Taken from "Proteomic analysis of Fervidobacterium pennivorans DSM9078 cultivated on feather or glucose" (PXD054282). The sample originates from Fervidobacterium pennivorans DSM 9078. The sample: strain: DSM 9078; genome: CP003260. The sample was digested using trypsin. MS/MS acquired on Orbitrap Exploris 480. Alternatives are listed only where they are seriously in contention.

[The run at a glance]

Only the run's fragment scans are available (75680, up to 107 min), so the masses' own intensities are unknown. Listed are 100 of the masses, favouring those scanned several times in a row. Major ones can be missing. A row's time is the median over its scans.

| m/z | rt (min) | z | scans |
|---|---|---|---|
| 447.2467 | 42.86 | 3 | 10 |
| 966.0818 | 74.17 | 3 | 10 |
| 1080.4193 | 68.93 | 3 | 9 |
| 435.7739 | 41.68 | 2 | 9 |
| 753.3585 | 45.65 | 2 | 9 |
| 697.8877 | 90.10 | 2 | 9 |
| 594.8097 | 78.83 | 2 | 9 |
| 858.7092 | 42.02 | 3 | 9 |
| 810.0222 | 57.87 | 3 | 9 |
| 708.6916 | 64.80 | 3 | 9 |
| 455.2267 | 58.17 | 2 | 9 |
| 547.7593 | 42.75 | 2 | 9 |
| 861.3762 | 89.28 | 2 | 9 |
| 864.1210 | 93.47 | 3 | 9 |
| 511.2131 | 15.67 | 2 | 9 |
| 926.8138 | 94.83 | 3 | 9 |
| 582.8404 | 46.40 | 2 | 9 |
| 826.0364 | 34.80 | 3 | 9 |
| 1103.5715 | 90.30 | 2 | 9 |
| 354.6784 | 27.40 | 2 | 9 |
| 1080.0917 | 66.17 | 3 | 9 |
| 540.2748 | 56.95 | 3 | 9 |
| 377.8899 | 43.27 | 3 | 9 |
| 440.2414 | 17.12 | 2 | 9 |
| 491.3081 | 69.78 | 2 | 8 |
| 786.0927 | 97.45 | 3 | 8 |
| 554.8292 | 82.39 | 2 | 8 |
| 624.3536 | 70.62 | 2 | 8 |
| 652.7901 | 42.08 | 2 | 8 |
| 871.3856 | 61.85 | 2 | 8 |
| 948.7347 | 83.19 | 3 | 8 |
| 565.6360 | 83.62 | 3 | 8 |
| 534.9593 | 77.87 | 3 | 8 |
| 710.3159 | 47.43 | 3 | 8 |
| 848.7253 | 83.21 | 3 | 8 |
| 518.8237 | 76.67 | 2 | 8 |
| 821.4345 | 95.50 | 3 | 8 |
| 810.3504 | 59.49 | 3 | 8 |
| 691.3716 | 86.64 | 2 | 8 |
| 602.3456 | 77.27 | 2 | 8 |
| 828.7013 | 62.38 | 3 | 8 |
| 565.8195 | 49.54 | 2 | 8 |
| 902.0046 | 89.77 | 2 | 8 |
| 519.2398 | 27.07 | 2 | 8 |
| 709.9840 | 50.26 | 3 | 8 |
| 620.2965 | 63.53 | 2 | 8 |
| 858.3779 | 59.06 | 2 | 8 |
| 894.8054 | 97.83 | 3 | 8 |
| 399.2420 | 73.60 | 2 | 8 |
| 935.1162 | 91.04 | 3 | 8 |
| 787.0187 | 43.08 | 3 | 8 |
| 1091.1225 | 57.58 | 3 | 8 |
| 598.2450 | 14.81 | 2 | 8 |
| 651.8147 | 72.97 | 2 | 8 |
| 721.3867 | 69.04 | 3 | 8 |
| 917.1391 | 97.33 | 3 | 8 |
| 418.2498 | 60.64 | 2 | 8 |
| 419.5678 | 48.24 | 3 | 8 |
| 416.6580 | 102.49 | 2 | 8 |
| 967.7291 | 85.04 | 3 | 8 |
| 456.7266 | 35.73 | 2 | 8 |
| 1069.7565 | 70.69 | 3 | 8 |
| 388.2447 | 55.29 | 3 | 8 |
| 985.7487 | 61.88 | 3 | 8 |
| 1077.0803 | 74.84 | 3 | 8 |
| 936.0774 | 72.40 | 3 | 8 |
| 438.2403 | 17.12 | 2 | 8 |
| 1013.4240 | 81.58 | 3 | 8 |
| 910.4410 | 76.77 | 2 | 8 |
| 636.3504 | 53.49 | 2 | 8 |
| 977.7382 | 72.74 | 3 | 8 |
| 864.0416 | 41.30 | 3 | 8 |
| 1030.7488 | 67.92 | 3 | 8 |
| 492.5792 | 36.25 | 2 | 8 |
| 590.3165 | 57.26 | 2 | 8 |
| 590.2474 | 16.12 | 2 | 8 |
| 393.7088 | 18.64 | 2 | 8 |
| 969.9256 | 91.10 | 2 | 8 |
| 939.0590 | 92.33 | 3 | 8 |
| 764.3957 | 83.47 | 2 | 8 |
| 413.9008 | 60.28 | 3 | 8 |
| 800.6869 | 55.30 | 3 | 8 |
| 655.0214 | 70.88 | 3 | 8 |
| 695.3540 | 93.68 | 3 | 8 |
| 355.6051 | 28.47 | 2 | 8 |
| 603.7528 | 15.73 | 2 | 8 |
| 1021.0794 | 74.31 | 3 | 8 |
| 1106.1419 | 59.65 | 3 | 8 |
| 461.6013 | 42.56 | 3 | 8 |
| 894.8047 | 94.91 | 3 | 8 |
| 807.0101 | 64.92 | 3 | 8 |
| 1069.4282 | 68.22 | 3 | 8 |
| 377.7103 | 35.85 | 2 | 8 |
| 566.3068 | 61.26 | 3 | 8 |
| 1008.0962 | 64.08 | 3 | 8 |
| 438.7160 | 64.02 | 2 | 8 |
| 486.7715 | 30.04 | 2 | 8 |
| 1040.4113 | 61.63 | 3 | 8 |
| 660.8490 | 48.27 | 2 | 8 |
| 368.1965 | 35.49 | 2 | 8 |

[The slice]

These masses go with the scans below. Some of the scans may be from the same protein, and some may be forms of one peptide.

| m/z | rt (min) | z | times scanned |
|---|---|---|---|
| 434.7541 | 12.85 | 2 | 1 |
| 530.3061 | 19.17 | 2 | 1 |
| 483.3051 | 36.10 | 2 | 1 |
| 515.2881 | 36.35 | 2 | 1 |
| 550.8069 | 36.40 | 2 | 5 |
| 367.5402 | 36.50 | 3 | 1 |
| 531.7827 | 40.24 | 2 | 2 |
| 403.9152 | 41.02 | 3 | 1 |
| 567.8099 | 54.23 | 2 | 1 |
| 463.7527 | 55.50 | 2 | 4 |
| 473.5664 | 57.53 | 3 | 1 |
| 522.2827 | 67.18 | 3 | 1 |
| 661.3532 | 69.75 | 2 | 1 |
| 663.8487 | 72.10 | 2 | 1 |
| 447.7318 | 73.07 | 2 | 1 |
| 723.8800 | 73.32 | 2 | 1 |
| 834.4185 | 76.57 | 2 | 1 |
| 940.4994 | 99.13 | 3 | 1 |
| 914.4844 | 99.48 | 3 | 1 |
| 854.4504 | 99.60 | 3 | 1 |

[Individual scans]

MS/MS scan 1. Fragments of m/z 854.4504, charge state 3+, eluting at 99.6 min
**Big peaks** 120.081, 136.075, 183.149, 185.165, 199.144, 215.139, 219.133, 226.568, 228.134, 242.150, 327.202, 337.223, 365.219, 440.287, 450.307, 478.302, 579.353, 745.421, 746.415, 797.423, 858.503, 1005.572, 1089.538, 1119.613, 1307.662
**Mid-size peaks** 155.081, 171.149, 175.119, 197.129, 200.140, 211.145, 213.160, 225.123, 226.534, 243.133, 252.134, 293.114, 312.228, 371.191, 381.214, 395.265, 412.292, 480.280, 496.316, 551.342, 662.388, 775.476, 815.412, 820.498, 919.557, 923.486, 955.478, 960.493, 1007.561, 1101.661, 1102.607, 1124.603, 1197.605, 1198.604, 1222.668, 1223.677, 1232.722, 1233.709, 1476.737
Interpretation: ELLSKDEPIGDMLNFISQEILR via the M+1 peak, 0.90
Source protein: Uncharacterized stress-induced protein (Ferpe_1961, H9UER6)
Peak assignments: 745.421 [y6], 1119.613 [y9], 858.503 [y7], 215.139 [a2], 120.081 [Imm-F], 1005.572 [y8], 175.119 [y1], 243.133 [b2], 1198.604 [b11 isotope], 1197.605 [b11], 815.412 [b7], 371.191 [int(QEI)], 225.123 [b2-H2O]

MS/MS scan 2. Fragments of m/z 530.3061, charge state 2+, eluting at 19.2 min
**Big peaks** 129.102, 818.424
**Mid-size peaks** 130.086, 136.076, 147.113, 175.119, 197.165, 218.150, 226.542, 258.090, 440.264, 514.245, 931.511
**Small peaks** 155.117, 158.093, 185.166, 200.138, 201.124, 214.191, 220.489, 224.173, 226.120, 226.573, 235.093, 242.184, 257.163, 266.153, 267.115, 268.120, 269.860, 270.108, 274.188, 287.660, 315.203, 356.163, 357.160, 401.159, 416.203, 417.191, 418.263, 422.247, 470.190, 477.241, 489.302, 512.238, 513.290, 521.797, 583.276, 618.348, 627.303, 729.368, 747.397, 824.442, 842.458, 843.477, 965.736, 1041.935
Interpretation: KLAEEASIAK, 0.99
Source protein: histidine kinase (Ferpe_1664, H9UDX9)
Peak assignments: 129.102 [y1-H2O], 818.424 [y8], 147.113 [y1], 931.511 [y9], 130.086 [y1-NH3], 218.150 [y2], 747.397 [y7], 521.797 [precursor-NH3++], 489.302 [y5], 729.368 [b7], 618.348 [y6], 842.458 [b8], 201.124 [y2-NH3], 242.184 [b2], 824.442 [b8-H2O], 224.173 [b2-H2O], 418.263 [y4], 200.138 [y2-H2O], 214.191 [a2]

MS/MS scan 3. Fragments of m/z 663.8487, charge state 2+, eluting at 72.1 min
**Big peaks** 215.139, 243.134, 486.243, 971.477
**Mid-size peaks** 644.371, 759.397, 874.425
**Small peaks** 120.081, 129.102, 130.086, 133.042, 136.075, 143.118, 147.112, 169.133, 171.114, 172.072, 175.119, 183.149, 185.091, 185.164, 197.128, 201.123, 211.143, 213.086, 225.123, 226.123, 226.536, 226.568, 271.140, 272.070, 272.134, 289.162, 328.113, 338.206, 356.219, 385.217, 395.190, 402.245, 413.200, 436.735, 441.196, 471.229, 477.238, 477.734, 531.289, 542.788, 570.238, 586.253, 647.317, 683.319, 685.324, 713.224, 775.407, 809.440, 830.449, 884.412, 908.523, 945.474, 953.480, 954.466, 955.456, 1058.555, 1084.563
Interpretation: ELLPDDIELNR, 0.99
Source protein: Uncharacterized stress-induced protein (Ferpe_1961, H9UER6)
Peak assignments: 971.477 [y8], 243.134 [b2], 215.139 [a2], 486.243 [y8++], 874.425 [y7], 759.397 [y6], 644.371 [y5], 225.123 [b2-H2O], 531.289 [y4], 328.113 [int(PDD)], 1084.563 [y9], 402.245 [y3], 213.086 [int(PD)], 175.119 [y1], 185.091 [int(PD-CO)], 542.788 [y9++], 289.162 [y2], 441.196 [int(LPDD)], 183.149 [int(LP-CO)], 570.238 [int(PDDIE)], 211.143 [int(LP)], 477.238 [y8-H2O++], 385.217 [y3-NH3], 272.134 [y2-NH3], 338.206 [b3-H2O], 356.219 [b3], 477.734 [y8-NH3++], 683.319 [b6]

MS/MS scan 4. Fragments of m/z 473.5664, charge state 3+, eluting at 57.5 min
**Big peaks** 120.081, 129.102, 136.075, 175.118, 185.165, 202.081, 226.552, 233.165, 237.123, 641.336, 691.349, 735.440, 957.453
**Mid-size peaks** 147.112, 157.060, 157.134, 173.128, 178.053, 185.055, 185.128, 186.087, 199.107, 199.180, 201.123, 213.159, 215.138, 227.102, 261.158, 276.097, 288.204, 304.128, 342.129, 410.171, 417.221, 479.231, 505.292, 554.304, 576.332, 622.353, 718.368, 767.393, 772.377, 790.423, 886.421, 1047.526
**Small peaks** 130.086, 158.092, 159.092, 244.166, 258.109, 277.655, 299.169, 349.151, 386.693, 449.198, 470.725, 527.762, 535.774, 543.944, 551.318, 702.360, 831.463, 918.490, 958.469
Interpretation: SNFLANMSHEIR, 0.99
Source protein: histidine kinase (Ferpe_1664, H9UDX9)
Peak assignments: 120.081 [Imm-F], 202.081 [b2], 175.118 [y1], 641.336 [y5], 957.453 [y8], 479.231 [y8++], 772.377 [y6], 185.055 [b2-NH3], 886.421 [y7], 554.304 [y4], 288.204 [y2], 470.725 [y8-NH3++], 535.774 [y9++], 349.151 [b3], 158.092 [y1-NH3], 299.169 [int(LAN)], 386.693 [y6++], 277.655 [y4++]

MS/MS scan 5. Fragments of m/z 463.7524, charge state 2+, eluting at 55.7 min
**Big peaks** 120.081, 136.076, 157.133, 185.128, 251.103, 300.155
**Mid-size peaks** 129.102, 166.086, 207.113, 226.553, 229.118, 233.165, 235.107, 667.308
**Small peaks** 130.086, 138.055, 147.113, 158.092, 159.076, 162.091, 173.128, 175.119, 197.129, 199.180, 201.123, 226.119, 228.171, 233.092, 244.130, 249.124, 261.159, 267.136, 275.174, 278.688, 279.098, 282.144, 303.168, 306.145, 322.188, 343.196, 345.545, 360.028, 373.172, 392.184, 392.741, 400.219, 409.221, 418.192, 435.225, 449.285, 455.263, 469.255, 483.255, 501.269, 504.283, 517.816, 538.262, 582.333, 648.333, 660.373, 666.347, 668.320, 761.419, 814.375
Interpretation: FIKDVGTF, 0.50; else something else, 0.50
Source protein: histidine kinase (Ferpe_1664, H9UDX9), if the peptide is right
Peak assignments: 120.081 [Imm-F], 166.086 [y1], 233.165 [a2], 666.347 [y6], 648.333 [y6-H2O], 267.136 [y2], 400.219 [int(KDVG)], 244.130 [b4-NH3++], 261.159 [b2], 761.419 [b7], 249.124 [y2-H2O], 373.172 [int(DVGT)], 306.145 [y3-H2O], 343.196 [int(KDV)], 660.373 [b6], 504.283 [b4]

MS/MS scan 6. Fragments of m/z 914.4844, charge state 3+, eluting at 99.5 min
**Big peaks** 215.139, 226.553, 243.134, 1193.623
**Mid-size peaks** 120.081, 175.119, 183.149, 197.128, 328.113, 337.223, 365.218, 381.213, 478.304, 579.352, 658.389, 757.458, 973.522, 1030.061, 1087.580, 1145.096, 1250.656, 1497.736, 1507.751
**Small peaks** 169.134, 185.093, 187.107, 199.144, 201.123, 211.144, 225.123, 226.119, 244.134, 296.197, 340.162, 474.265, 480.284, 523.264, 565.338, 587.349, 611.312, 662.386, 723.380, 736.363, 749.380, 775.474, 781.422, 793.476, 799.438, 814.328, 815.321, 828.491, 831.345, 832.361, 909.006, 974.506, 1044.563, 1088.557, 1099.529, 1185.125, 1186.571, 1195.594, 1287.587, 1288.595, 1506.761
Compared with scan 3, this peptide measures about 1414.75 Da heavier. The peaks in common include that scan's b2 and y1. Shifted by that mass, divided by the ion's charge: that scan's y8++ to 1193.623 (y21++ here).
Interpretation: ELLPDDIELNRELFESAVALIADR, 0.99
Source protein: Uncharacterized stress-induced protein (Ferpe_1961, H9UER6)
Peak assignments: 1193.623 [y21++], 243.134 [b2], 215.139 [a2], 183.149 [int(LP-CO)], 175.119 [y1], 120.081 [Imm-F], 658.389 [y6], 1087.580 [y19++], 1030.061 [y18++], 328.113 [int(PDD)], 1145.096 [y20++], 973.522 [y17++], 757.458 [y7], 225.123 [b2-H2O], 211.144 [int(LP)], 1044.563 [y10], 1185.125 [y21-NH3++], 587.349 [y5], 909.006 [y16++], 474.265 [y4], 828.491 [y8]

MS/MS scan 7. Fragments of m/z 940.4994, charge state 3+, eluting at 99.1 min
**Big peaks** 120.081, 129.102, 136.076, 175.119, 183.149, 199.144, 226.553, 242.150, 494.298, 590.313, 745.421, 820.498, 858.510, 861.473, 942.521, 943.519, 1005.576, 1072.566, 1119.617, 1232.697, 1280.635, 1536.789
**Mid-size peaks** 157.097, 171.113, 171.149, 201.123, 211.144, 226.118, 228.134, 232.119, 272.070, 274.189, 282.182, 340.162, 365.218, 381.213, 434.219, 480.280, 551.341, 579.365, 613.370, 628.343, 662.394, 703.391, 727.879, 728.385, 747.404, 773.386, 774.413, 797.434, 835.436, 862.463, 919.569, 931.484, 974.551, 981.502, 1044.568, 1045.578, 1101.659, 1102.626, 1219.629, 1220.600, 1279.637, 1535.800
Interpretation: TRELLSKDEPIGDMLNFISQEILR via the M+2 peak, 0.90
Source protein: Uncharacterized stress-induced protein (Ferpe_1961, H9UER6)
Peak assignments: 120.081 [Imm-F], 1119.617 [y9], 745.421 [y6], 858.510 [y7], 175.119 [y1], 943.519 [b8], 1005.576 [y8], 1232.697 [y10], 1072.566 [b9], 1045.578 [a9 isotope], 1535.800 [y13], 728.385 [b13++ isotope], 613.370 [b5], 1044.568 [a9], 727.879 [b13++]

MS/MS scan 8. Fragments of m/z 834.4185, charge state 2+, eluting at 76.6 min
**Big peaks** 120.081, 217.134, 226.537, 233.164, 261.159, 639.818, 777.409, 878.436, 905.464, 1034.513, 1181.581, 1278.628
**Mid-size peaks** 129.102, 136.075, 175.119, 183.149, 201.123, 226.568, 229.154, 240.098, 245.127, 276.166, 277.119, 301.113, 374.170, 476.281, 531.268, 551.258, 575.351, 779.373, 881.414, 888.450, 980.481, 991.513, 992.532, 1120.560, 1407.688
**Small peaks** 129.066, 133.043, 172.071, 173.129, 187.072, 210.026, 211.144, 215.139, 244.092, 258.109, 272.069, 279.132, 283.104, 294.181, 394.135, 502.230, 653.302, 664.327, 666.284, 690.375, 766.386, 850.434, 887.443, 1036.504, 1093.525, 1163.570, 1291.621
Interpretation: IFEPFEQSDVSITR, 0.99
Source protein: histidine kinase (Ferpe_1664, H9UDX9)
Peak assignments: 1278.628 [y11], 120.081 [Imm-F], 233.164 [a2], 261.159 [b2], 639.818 [y11++], 905.464 [y8], 1034.513 [y9], 777.409 [y7], 1181.581 [y10], 217.134 [int(PF-CO)], 575.351 [y5], 277.119 [int(FE)], 374.170 [int(FEP)], 245.127 [int(PF)], 1407.688 [y12], 476.281 [y4], 240.098 [int(EQ-H2O)], 175.119 [y1], 888.450 [y8-NH3], 276.166 [y2], 201.123 [int(SI)], 690.375 [y6], 502.230 [int(PFEQ)], 173.129 [int(SI-CO)], 215.139 [int(IT)], 258.109 [int(EQ)], 1163.570 [y10-H2O], 887.443 [y8-H2O]

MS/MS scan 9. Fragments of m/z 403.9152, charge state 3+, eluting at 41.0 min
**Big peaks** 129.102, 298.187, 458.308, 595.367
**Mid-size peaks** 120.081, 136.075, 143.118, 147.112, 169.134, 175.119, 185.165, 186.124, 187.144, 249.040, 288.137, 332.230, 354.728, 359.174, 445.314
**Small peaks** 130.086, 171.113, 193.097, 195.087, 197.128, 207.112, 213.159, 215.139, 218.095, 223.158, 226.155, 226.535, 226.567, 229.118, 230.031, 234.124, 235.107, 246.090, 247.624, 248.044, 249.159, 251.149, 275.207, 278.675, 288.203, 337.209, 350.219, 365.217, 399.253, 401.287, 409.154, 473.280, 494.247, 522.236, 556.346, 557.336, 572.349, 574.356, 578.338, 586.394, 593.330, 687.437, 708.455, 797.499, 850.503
Interpretation: AVEIPKVVAQR, 0.90
Source protein: Uncharacterized stress-induced protein (Ferpe_1961, H9UER6)
Peak assignments: 143.118 [a2], 175.119 [y1], 399.253 [y7++], 797.499 [y7], 572.349 [y5], 473.280 [y4], 171.113 [b2]

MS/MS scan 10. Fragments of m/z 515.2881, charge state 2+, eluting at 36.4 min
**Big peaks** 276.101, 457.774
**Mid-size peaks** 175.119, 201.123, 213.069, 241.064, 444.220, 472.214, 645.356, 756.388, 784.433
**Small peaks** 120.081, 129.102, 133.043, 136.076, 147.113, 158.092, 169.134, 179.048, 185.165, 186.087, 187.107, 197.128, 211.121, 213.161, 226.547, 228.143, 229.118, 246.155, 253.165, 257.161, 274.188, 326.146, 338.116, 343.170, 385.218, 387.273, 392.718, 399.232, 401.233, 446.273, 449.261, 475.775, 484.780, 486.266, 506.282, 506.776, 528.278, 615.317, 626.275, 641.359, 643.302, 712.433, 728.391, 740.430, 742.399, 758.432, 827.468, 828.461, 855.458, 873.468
Interpretation: DIREELVR, 0.99
Source protein: Uncharacterized stress-induced protein (Ferpe_1961, H9UER6)
Peak assignments: 457.774 [y7++], 175.119 [y1], 201.123 [a2], 756.388 [b6], 645.356 [y5], 784.433 [y6-NH3], 855.458 [b7], 643.302 [b5], 158.092 [y1-NH3], 506.776 [precursor-NH3++], 387.273 [y3], 392.718 [y6-NH3++], 401.233 [y6++], 257.161 [y2-NH3], 449.261 [y7-NH3++], 185.165 [int(LV-CO)], 274.188 [y2], 385.218 [b3], 229.118 [b2], 506.282 [precursor-H2O++], 528.278 [int(IREE)], 728.391 [a6], 213.161 [int(LV)], 626.275 [b5-NH3], 399.232 [int(IRE)]

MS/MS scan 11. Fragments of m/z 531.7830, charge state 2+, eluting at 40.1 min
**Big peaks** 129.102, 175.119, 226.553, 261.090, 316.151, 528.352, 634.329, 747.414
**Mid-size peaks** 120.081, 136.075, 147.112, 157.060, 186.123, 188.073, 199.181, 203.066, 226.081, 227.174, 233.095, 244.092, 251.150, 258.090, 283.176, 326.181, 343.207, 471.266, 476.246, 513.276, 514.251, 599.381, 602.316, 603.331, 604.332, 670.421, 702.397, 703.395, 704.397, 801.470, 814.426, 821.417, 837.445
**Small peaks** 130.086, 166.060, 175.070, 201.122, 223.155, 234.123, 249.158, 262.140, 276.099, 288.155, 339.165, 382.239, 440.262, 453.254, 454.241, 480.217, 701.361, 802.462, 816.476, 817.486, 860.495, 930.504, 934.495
Interpretation: SDILYQPAR, 0.99
Source protein: histidine kinase (Ferpe_1664, H9UDX9)
Peak assignments: 634.329 [y5], 747.414 [y6], 175.119 [y1], 316.151 [b3], 471.266 [y4], 343.207 [y3], 326.181 [y3-NH3], 203.066 [b2], 136.075 [Imm-Y], 860.495 [y7], 175.070 [a2], 453.254 [y4-H2O], 454.241 [y4-NH3], 288.155 [a3]

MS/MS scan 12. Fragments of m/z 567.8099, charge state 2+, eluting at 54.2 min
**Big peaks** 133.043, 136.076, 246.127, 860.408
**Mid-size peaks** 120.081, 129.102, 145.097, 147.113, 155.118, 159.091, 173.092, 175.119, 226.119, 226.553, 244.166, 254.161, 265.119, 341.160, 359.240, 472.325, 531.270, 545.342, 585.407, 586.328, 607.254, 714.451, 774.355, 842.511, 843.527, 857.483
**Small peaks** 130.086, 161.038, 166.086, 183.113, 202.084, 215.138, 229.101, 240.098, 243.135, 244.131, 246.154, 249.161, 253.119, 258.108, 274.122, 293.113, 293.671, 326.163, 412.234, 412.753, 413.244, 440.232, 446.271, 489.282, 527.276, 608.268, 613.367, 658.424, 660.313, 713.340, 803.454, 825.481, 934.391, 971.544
Interpretation: YEQELILAR, 0.99
Source protein: histidine kinase (Ferpe_1664, H9UDX9)
Peak assignments: 136.076 [Imm-Y], 842.511 [y7], 265.119 [a2], 714.451 [y6], 175.119 [y1], 585.407 [y5], 359.240 [y3], 472.325 [y4], 825.481 [y7-NH3], 293.113 [b2], 971.544 [y8], 412.753 [y7-H2O++], 246.154 [y2], 413.244 [y7-NH3++]

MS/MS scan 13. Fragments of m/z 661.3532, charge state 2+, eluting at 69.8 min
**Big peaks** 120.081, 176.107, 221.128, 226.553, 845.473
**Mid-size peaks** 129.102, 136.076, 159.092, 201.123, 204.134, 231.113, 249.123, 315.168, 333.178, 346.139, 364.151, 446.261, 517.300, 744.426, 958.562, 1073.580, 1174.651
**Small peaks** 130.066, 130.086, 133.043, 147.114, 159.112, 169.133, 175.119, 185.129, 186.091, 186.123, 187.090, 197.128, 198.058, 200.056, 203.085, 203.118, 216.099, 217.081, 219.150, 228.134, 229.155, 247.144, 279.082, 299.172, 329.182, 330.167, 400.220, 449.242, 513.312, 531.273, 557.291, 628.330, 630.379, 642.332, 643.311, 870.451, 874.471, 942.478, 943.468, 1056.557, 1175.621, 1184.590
Interpretation: FTDITNLALEGK, 0.99
Source protein: Uncharacterized stress-induced protein (Ferpe_1961, H9UER6)
Peak assignments: 120.081 [Imm-F], 221.128 [a2], 845.473 [y8], 364.151 [b3], 1073.580 [y10], 249.123 [b2], 346.139 [b3-H2O], 129.102 [y1-H2O], 204.134 [y2], 517.300 [y5], 744.426 [y7], 231.113 [b2-H2O], 446.261 [y4], 333.178 [y3], 958.562 [y9], 1174.651 [y11], 315.168 [y3-H2O], 147.114 [y1], 630.379 [y6], 329.182 [int(ITN)], 217.081 [int(TD)], 400.220 [int(TNLA)], 216.099 [int(TN)], 228.134 [int(NL)], 130.086 [y1-NH3], 186.123 [y2-H2O], 299.172 [int(NLA)], 1056.557 [y10-NH3], 185.129 [int(LA)], 330.167 [int(TDI)]

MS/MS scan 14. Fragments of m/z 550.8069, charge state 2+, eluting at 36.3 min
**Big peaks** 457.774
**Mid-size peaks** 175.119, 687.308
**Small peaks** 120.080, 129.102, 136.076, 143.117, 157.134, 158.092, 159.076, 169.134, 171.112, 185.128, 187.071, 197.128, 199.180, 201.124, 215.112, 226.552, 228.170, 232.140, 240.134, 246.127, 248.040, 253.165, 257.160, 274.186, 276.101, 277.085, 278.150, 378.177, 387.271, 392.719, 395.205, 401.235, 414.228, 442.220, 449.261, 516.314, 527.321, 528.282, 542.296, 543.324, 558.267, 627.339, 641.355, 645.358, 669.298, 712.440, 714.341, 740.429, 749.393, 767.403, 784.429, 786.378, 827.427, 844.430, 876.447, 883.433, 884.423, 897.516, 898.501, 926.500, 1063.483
Against scan 10, the neutral mass is about 71.04 Da heavier. Shared peaks include scan 10's y1, y2, y3, y5, y6++ and y7++. Moved by the same mass: that scan's b5 to 714.341 (b6 here), b6 to 827.427 (b7 here), b7 to 926.500 (b8 here).
Interpretation: ADIREELVR, 0.99
Source protein: Uncharacterized stress-induced protein (Ferpe_1961, H9UER6)
Peak assignments: 457.774 [y7++], 175.119 [y1], 645.358 [y5], 827.427 [b7], 158.092 [y1-NH3], 784.429 [y6-NH3], 926.500 [b8], 449.261 [y7-NH3++], 714.341 [b6], 898.501 [a8], 387.271 [y3], 542.296 [precursor-NH3++], 516.314 [y4], 257.160 [y2-NH3], 401.235 [y6++], 187.071 [b2], 897.516 [y7-NH3], 392.719 [y6-NH3++], 274.186 [y2], 159.076 [a2], 627.339 [y5-H2O]

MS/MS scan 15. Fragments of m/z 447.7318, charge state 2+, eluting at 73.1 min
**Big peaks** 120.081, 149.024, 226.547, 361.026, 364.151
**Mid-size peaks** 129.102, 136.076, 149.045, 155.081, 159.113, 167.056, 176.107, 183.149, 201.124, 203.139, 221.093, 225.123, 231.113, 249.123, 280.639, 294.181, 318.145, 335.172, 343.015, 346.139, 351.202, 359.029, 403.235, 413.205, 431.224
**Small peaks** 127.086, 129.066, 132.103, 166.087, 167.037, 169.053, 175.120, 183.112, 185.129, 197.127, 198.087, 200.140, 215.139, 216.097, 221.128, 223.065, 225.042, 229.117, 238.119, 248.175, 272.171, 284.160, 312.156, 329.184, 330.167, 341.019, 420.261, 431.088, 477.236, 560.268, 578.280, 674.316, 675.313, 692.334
Relative to scan 13, this peptide measures about 427.24 Da lighter. Recurring here: scan 13's b2 and b3. Moved by the same mass: that scan's y6 to 203.139 (y2 here).
Interpretation: FTDITNLA, 0.95
Source protein: Uncharacterized stress-induced protein (Ferpe_1961, H9UER6)
Peak assignments: 120.081 [Imm-F], 364.151 [b3], 346.139 [b3-H2O], 203.139 [y2], 249.123 [b2], 231.113 [b2-H2O], 560.268 [b5-H2O], 477.236 [b4], 221.128 [a2], 185.129 [y2-H2O], 330.167 [int(TDI)], 692.334 [b6], 312.156 [int(TDI-H2O)], 329.184 [int(ITN)], 578.280 [b5], 674.316 [b6-H2O]

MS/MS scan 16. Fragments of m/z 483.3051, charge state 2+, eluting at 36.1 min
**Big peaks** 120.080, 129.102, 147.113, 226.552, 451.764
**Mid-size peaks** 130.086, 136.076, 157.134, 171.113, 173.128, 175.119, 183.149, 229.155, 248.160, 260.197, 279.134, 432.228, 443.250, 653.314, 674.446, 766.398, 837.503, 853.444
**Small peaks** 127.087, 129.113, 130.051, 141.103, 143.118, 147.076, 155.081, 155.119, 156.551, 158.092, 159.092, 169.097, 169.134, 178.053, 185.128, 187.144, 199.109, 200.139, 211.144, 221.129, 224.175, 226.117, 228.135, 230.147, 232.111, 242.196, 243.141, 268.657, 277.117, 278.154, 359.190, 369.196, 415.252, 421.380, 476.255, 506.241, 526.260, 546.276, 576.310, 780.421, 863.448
Interpretation: KYLSTILK, 0.95
Source protein: histidine kinase (Ferpe_1664, H9UDX9)
Peak assignments: 129.102 [y1-H2O], 147.113 [y1], 136.076 [Imm-Y], 130.086 [y1-NH3], 229.155 [y4-NH3++], 260.197 [y2], 674.446 [y6], 837.503 [y7], 576.310 [b5-NH3]

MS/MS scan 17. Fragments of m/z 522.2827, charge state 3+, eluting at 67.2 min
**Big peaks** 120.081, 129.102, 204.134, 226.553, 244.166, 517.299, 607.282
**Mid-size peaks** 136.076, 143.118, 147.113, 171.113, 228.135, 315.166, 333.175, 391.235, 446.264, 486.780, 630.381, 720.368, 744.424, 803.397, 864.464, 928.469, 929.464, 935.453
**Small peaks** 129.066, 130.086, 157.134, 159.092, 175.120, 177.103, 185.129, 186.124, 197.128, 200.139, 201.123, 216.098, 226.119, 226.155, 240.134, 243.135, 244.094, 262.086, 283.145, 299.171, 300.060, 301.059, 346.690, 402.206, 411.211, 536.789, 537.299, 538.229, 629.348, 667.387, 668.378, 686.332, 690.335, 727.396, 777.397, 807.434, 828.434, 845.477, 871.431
Relative to scan 13, this peptide measures about 243.13 Da heavier. The peaks in common include that scan's y1, y2, y3, y4, y5, y6, y7 and y8. Moved by the same mass: scan 13's b3 to 607.282 (b5 here).
Interpretation: SRFTDITNLALEGK, 0.99
Source protein: Uncharacterized stress-induced protein (Ferpe_1961, H9UER6)
Peak assignments: 607.282 [b5], 120.081 [Imm-F], 129.102 [y1-H2O], 517.299 [y5], 204.134 [y2], 720.368 [b6], 935.453 [b8], 147.113 [y1], 446.264 [y4], 315.166 [y3-H2O], 630.381 [y6], 333.175 [y3], 744.424 [y7], 803.397 [b7-H2O], 228.135 [int(NL)], 130.086 [y1-NH3], 411.211 [b7++], 185.129 [int(LA)], 845.477 [y8], 200.139 [int(NL-CO)], 216.098 [int(TN)], 299.171 [int(NLA)], 157.134 [int(LA-CO)], 186.124 [y2-H2O], 727.396 [y7-NH3], 537.299 [y10++], 243.135 [int(LE)], 402.206 [b7-H2O++]

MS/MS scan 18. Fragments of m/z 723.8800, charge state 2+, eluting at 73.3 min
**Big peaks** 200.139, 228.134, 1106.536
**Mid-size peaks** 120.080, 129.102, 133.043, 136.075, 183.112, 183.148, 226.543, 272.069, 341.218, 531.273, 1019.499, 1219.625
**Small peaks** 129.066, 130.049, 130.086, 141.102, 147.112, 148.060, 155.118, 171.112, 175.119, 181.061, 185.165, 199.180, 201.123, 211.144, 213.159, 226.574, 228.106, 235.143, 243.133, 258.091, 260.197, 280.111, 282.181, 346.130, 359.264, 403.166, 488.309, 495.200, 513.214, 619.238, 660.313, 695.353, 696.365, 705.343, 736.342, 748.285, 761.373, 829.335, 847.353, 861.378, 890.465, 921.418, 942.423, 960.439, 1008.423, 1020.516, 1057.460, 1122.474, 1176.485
Interpretation: NILSEEC[Carbamidomethyl]LEVIK, 0.99
Source protein: histidine kinase (Ferpe_1664, H9UDX9)
Peak assignments: 200.139 [a2], 228.134 [b2], 1106.536 [y9], 1219.625 [y10], 133.043 [Imm-C(cam)], 129.102 [y1-H2O], 183.112 [int(LS-H2O)], 341.218 [b3], 1019.499 [y8], 147.112 [y1], 890.465 [y7], 359.264 [y3], 488.309 [y4], 829.335 [b7-NH3], 201.123 [int(LS)], 260.197 [y2], 130.086 [y1-NH3], 942.423 [b8-NH3], 403.166 [int(EC[Carbamidomethyl]L)], 213.159 [int(VI)], 243.133 [int(LE)], 185.165 [int(VI-CO)]

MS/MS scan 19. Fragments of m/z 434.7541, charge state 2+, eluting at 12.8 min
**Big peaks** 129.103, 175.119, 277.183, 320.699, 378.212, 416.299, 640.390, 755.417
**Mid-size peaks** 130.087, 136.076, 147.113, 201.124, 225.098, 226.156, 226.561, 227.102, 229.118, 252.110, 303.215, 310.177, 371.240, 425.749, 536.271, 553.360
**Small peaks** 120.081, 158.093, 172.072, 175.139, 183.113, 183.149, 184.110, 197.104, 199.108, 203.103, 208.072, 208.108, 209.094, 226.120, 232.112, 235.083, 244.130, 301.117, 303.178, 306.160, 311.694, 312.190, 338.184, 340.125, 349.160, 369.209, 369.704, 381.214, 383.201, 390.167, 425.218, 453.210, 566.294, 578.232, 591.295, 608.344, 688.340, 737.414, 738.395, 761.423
Interpretation: LDSHLKR, 0.99
Source protein: Uncharacterized stress-induced protein (Ferpe_1961, H9UER6)
Peak assignments: 320.699 [y5++], 175.119 [y1], 755.417 [y6], 416.299 [y3], 640.390 [y5], 277.183 [y4++], 378.212 [y6++], 201.124 [a2], 303.215 [y2], 229.118 [b2], 225.098 [int(SH)], 553.360 [y4], 425.749 [precursor-H2O++], 158.093 [y1-NH3], 369.209 [y6-H2O++], 453.210 [b4], 425.218 [a4], 311.694 [y5-H2O++], 197.104 [int(SH-CO)], 566.294 [b5], 338.184 [int(SHL)], 340.125 [int(DSH)], 738.395 [y6-NH3]

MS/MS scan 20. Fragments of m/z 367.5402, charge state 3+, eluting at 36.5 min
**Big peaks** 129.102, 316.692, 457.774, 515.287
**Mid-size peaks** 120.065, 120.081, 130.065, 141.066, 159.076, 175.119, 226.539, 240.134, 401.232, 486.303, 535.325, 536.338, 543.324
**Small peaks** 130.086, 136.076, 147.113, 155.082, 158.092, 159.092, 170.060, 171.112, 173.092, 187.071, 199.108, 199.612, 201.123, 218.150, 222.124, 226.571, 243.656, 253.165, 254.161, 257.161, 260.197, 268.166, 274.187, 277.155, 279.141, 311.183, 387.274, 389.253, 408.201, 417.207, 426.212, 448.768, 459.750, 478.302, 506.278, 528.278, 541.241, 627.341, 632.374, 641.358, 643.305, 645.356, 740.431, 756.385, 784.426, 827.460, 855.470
The same neutral mass as scan 14, at another charge and at about the same time. Shared peaks include that scan's b2, y1, y2, y3, y5, y6++ and y7++.
Interpretation: ADIREELVR, 0.99
Source protein: Uncharacterized stress-induced protein (Ferpe_1961, H9UER6)
Peak assignments: 457.774 [y7++], 515.287 [y8++], 175.119 [y1], 401.232 [y6++], 159.076 [a2], 274.187 [y2], 645.356 [y5], 187.071 [b2], 387.274 [y3], 784.426 [y6-NH3], 448.768 [y7-H2O++], 528.278 [int(IREE)], 506.278 [y8-H2O++], 158.092 [y1-NH3], 257.161 [y2-NH3], 627.341 [y5-H2O]

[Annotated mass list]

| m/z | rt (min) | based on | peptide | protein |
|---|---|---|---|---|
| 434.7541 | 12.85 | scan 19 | LDSHLKR | Uncharacterized stress-induced protein (H9UER6) |
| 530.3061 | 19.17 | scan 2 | KLAEEASIAK | histidine kinase (H9UDX9) |
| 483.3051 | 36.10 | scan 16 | KYLSTILK | histidine kinase (H9UDX9) |
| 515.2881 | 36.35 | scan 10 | DIREELVR | Uncharacterized stress-induced protein (H9UER6) |
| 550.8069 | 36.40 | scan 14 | ADIREELVR | Uncharacterized stress-induced protein (H9UER6) |
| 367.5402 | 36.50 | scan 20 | ADIREELVR | Uncharacterized stress-induced protein (H9UER6) |
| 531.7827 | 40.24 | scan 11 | SDILYQPAR | histidine kinase (H9UDX9) |
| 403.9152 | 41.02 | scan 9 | AVEIPKVVAQR | Uncharacterized stress-induced protein (H9UER6) |
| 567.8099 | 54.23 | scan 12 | YEQELILAR | histidine kinase (H9UDX9) |
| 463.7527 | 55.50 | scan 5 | FIKDVGTF (uncertain) | histidine kinase (H9UDX9), if the peptide is right |
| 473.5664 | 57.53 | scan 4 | SNFLANMSHEIR | histidine kinase (H9UDX9) |
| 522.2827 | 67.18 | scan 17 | SRFTDITNLALEGK | Uncharacterized stress-induced protein (H9UER6) |
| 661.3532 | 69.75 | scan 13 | FTDITNLALEGK | Uncharacterized stress-induced protein (H9UER6) |
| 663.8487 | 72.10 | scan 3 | ELLPDDIELNR | Uncharacterized stress-induced protein (H9UER6) |
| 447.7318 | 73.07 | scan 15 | FTDITNLA | Uncharacterized stress-induced protein (H9UER6) |
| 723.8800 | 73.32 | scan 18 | NILSEEC[Carbamidomethyl]LEVIK | histidine kinase (H9UDX9) |
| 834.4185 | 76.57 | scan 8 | IFEPFEQSDVSITR | histidine kinase (H9UDX9) |
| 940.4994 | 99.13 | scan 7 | TRELLSKDEPIGDMLNFISQEILR via the M+2 peak | Uncharacterized stress-induced protein (H9UER6) |
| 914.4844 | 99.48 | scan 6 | ELLPDDIELNRELFESAVALIADR | Uncharacterized stress-induced protein (H9UER6) |
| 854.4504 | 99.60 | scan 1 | ELLSKDEPIGDMLNFISQEILR via the M+1 peak | Uncharacterized stress-induced protein (H9UER6) |

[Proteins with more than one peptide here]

- Scans 1, 3, 6, 7, 9, 10, 13, 14, 15, 17, 19 and 20: 11 peptides of Uncharacterized stress-induced protein (Ferpe_1961, H9UER6). These scans cover residues 175-185, 192-255 and 264-277 of its 291 residues.
- Scans 2, 4, 8, 11, 12, 16 and 18: 7 peptides of histidine kinase (Ferpe_1664, H9UDX9). These scans cover residues 272-292, 630-660, 684-691 and 820-833 of its 1165 residues. Scan 5 may belong here too.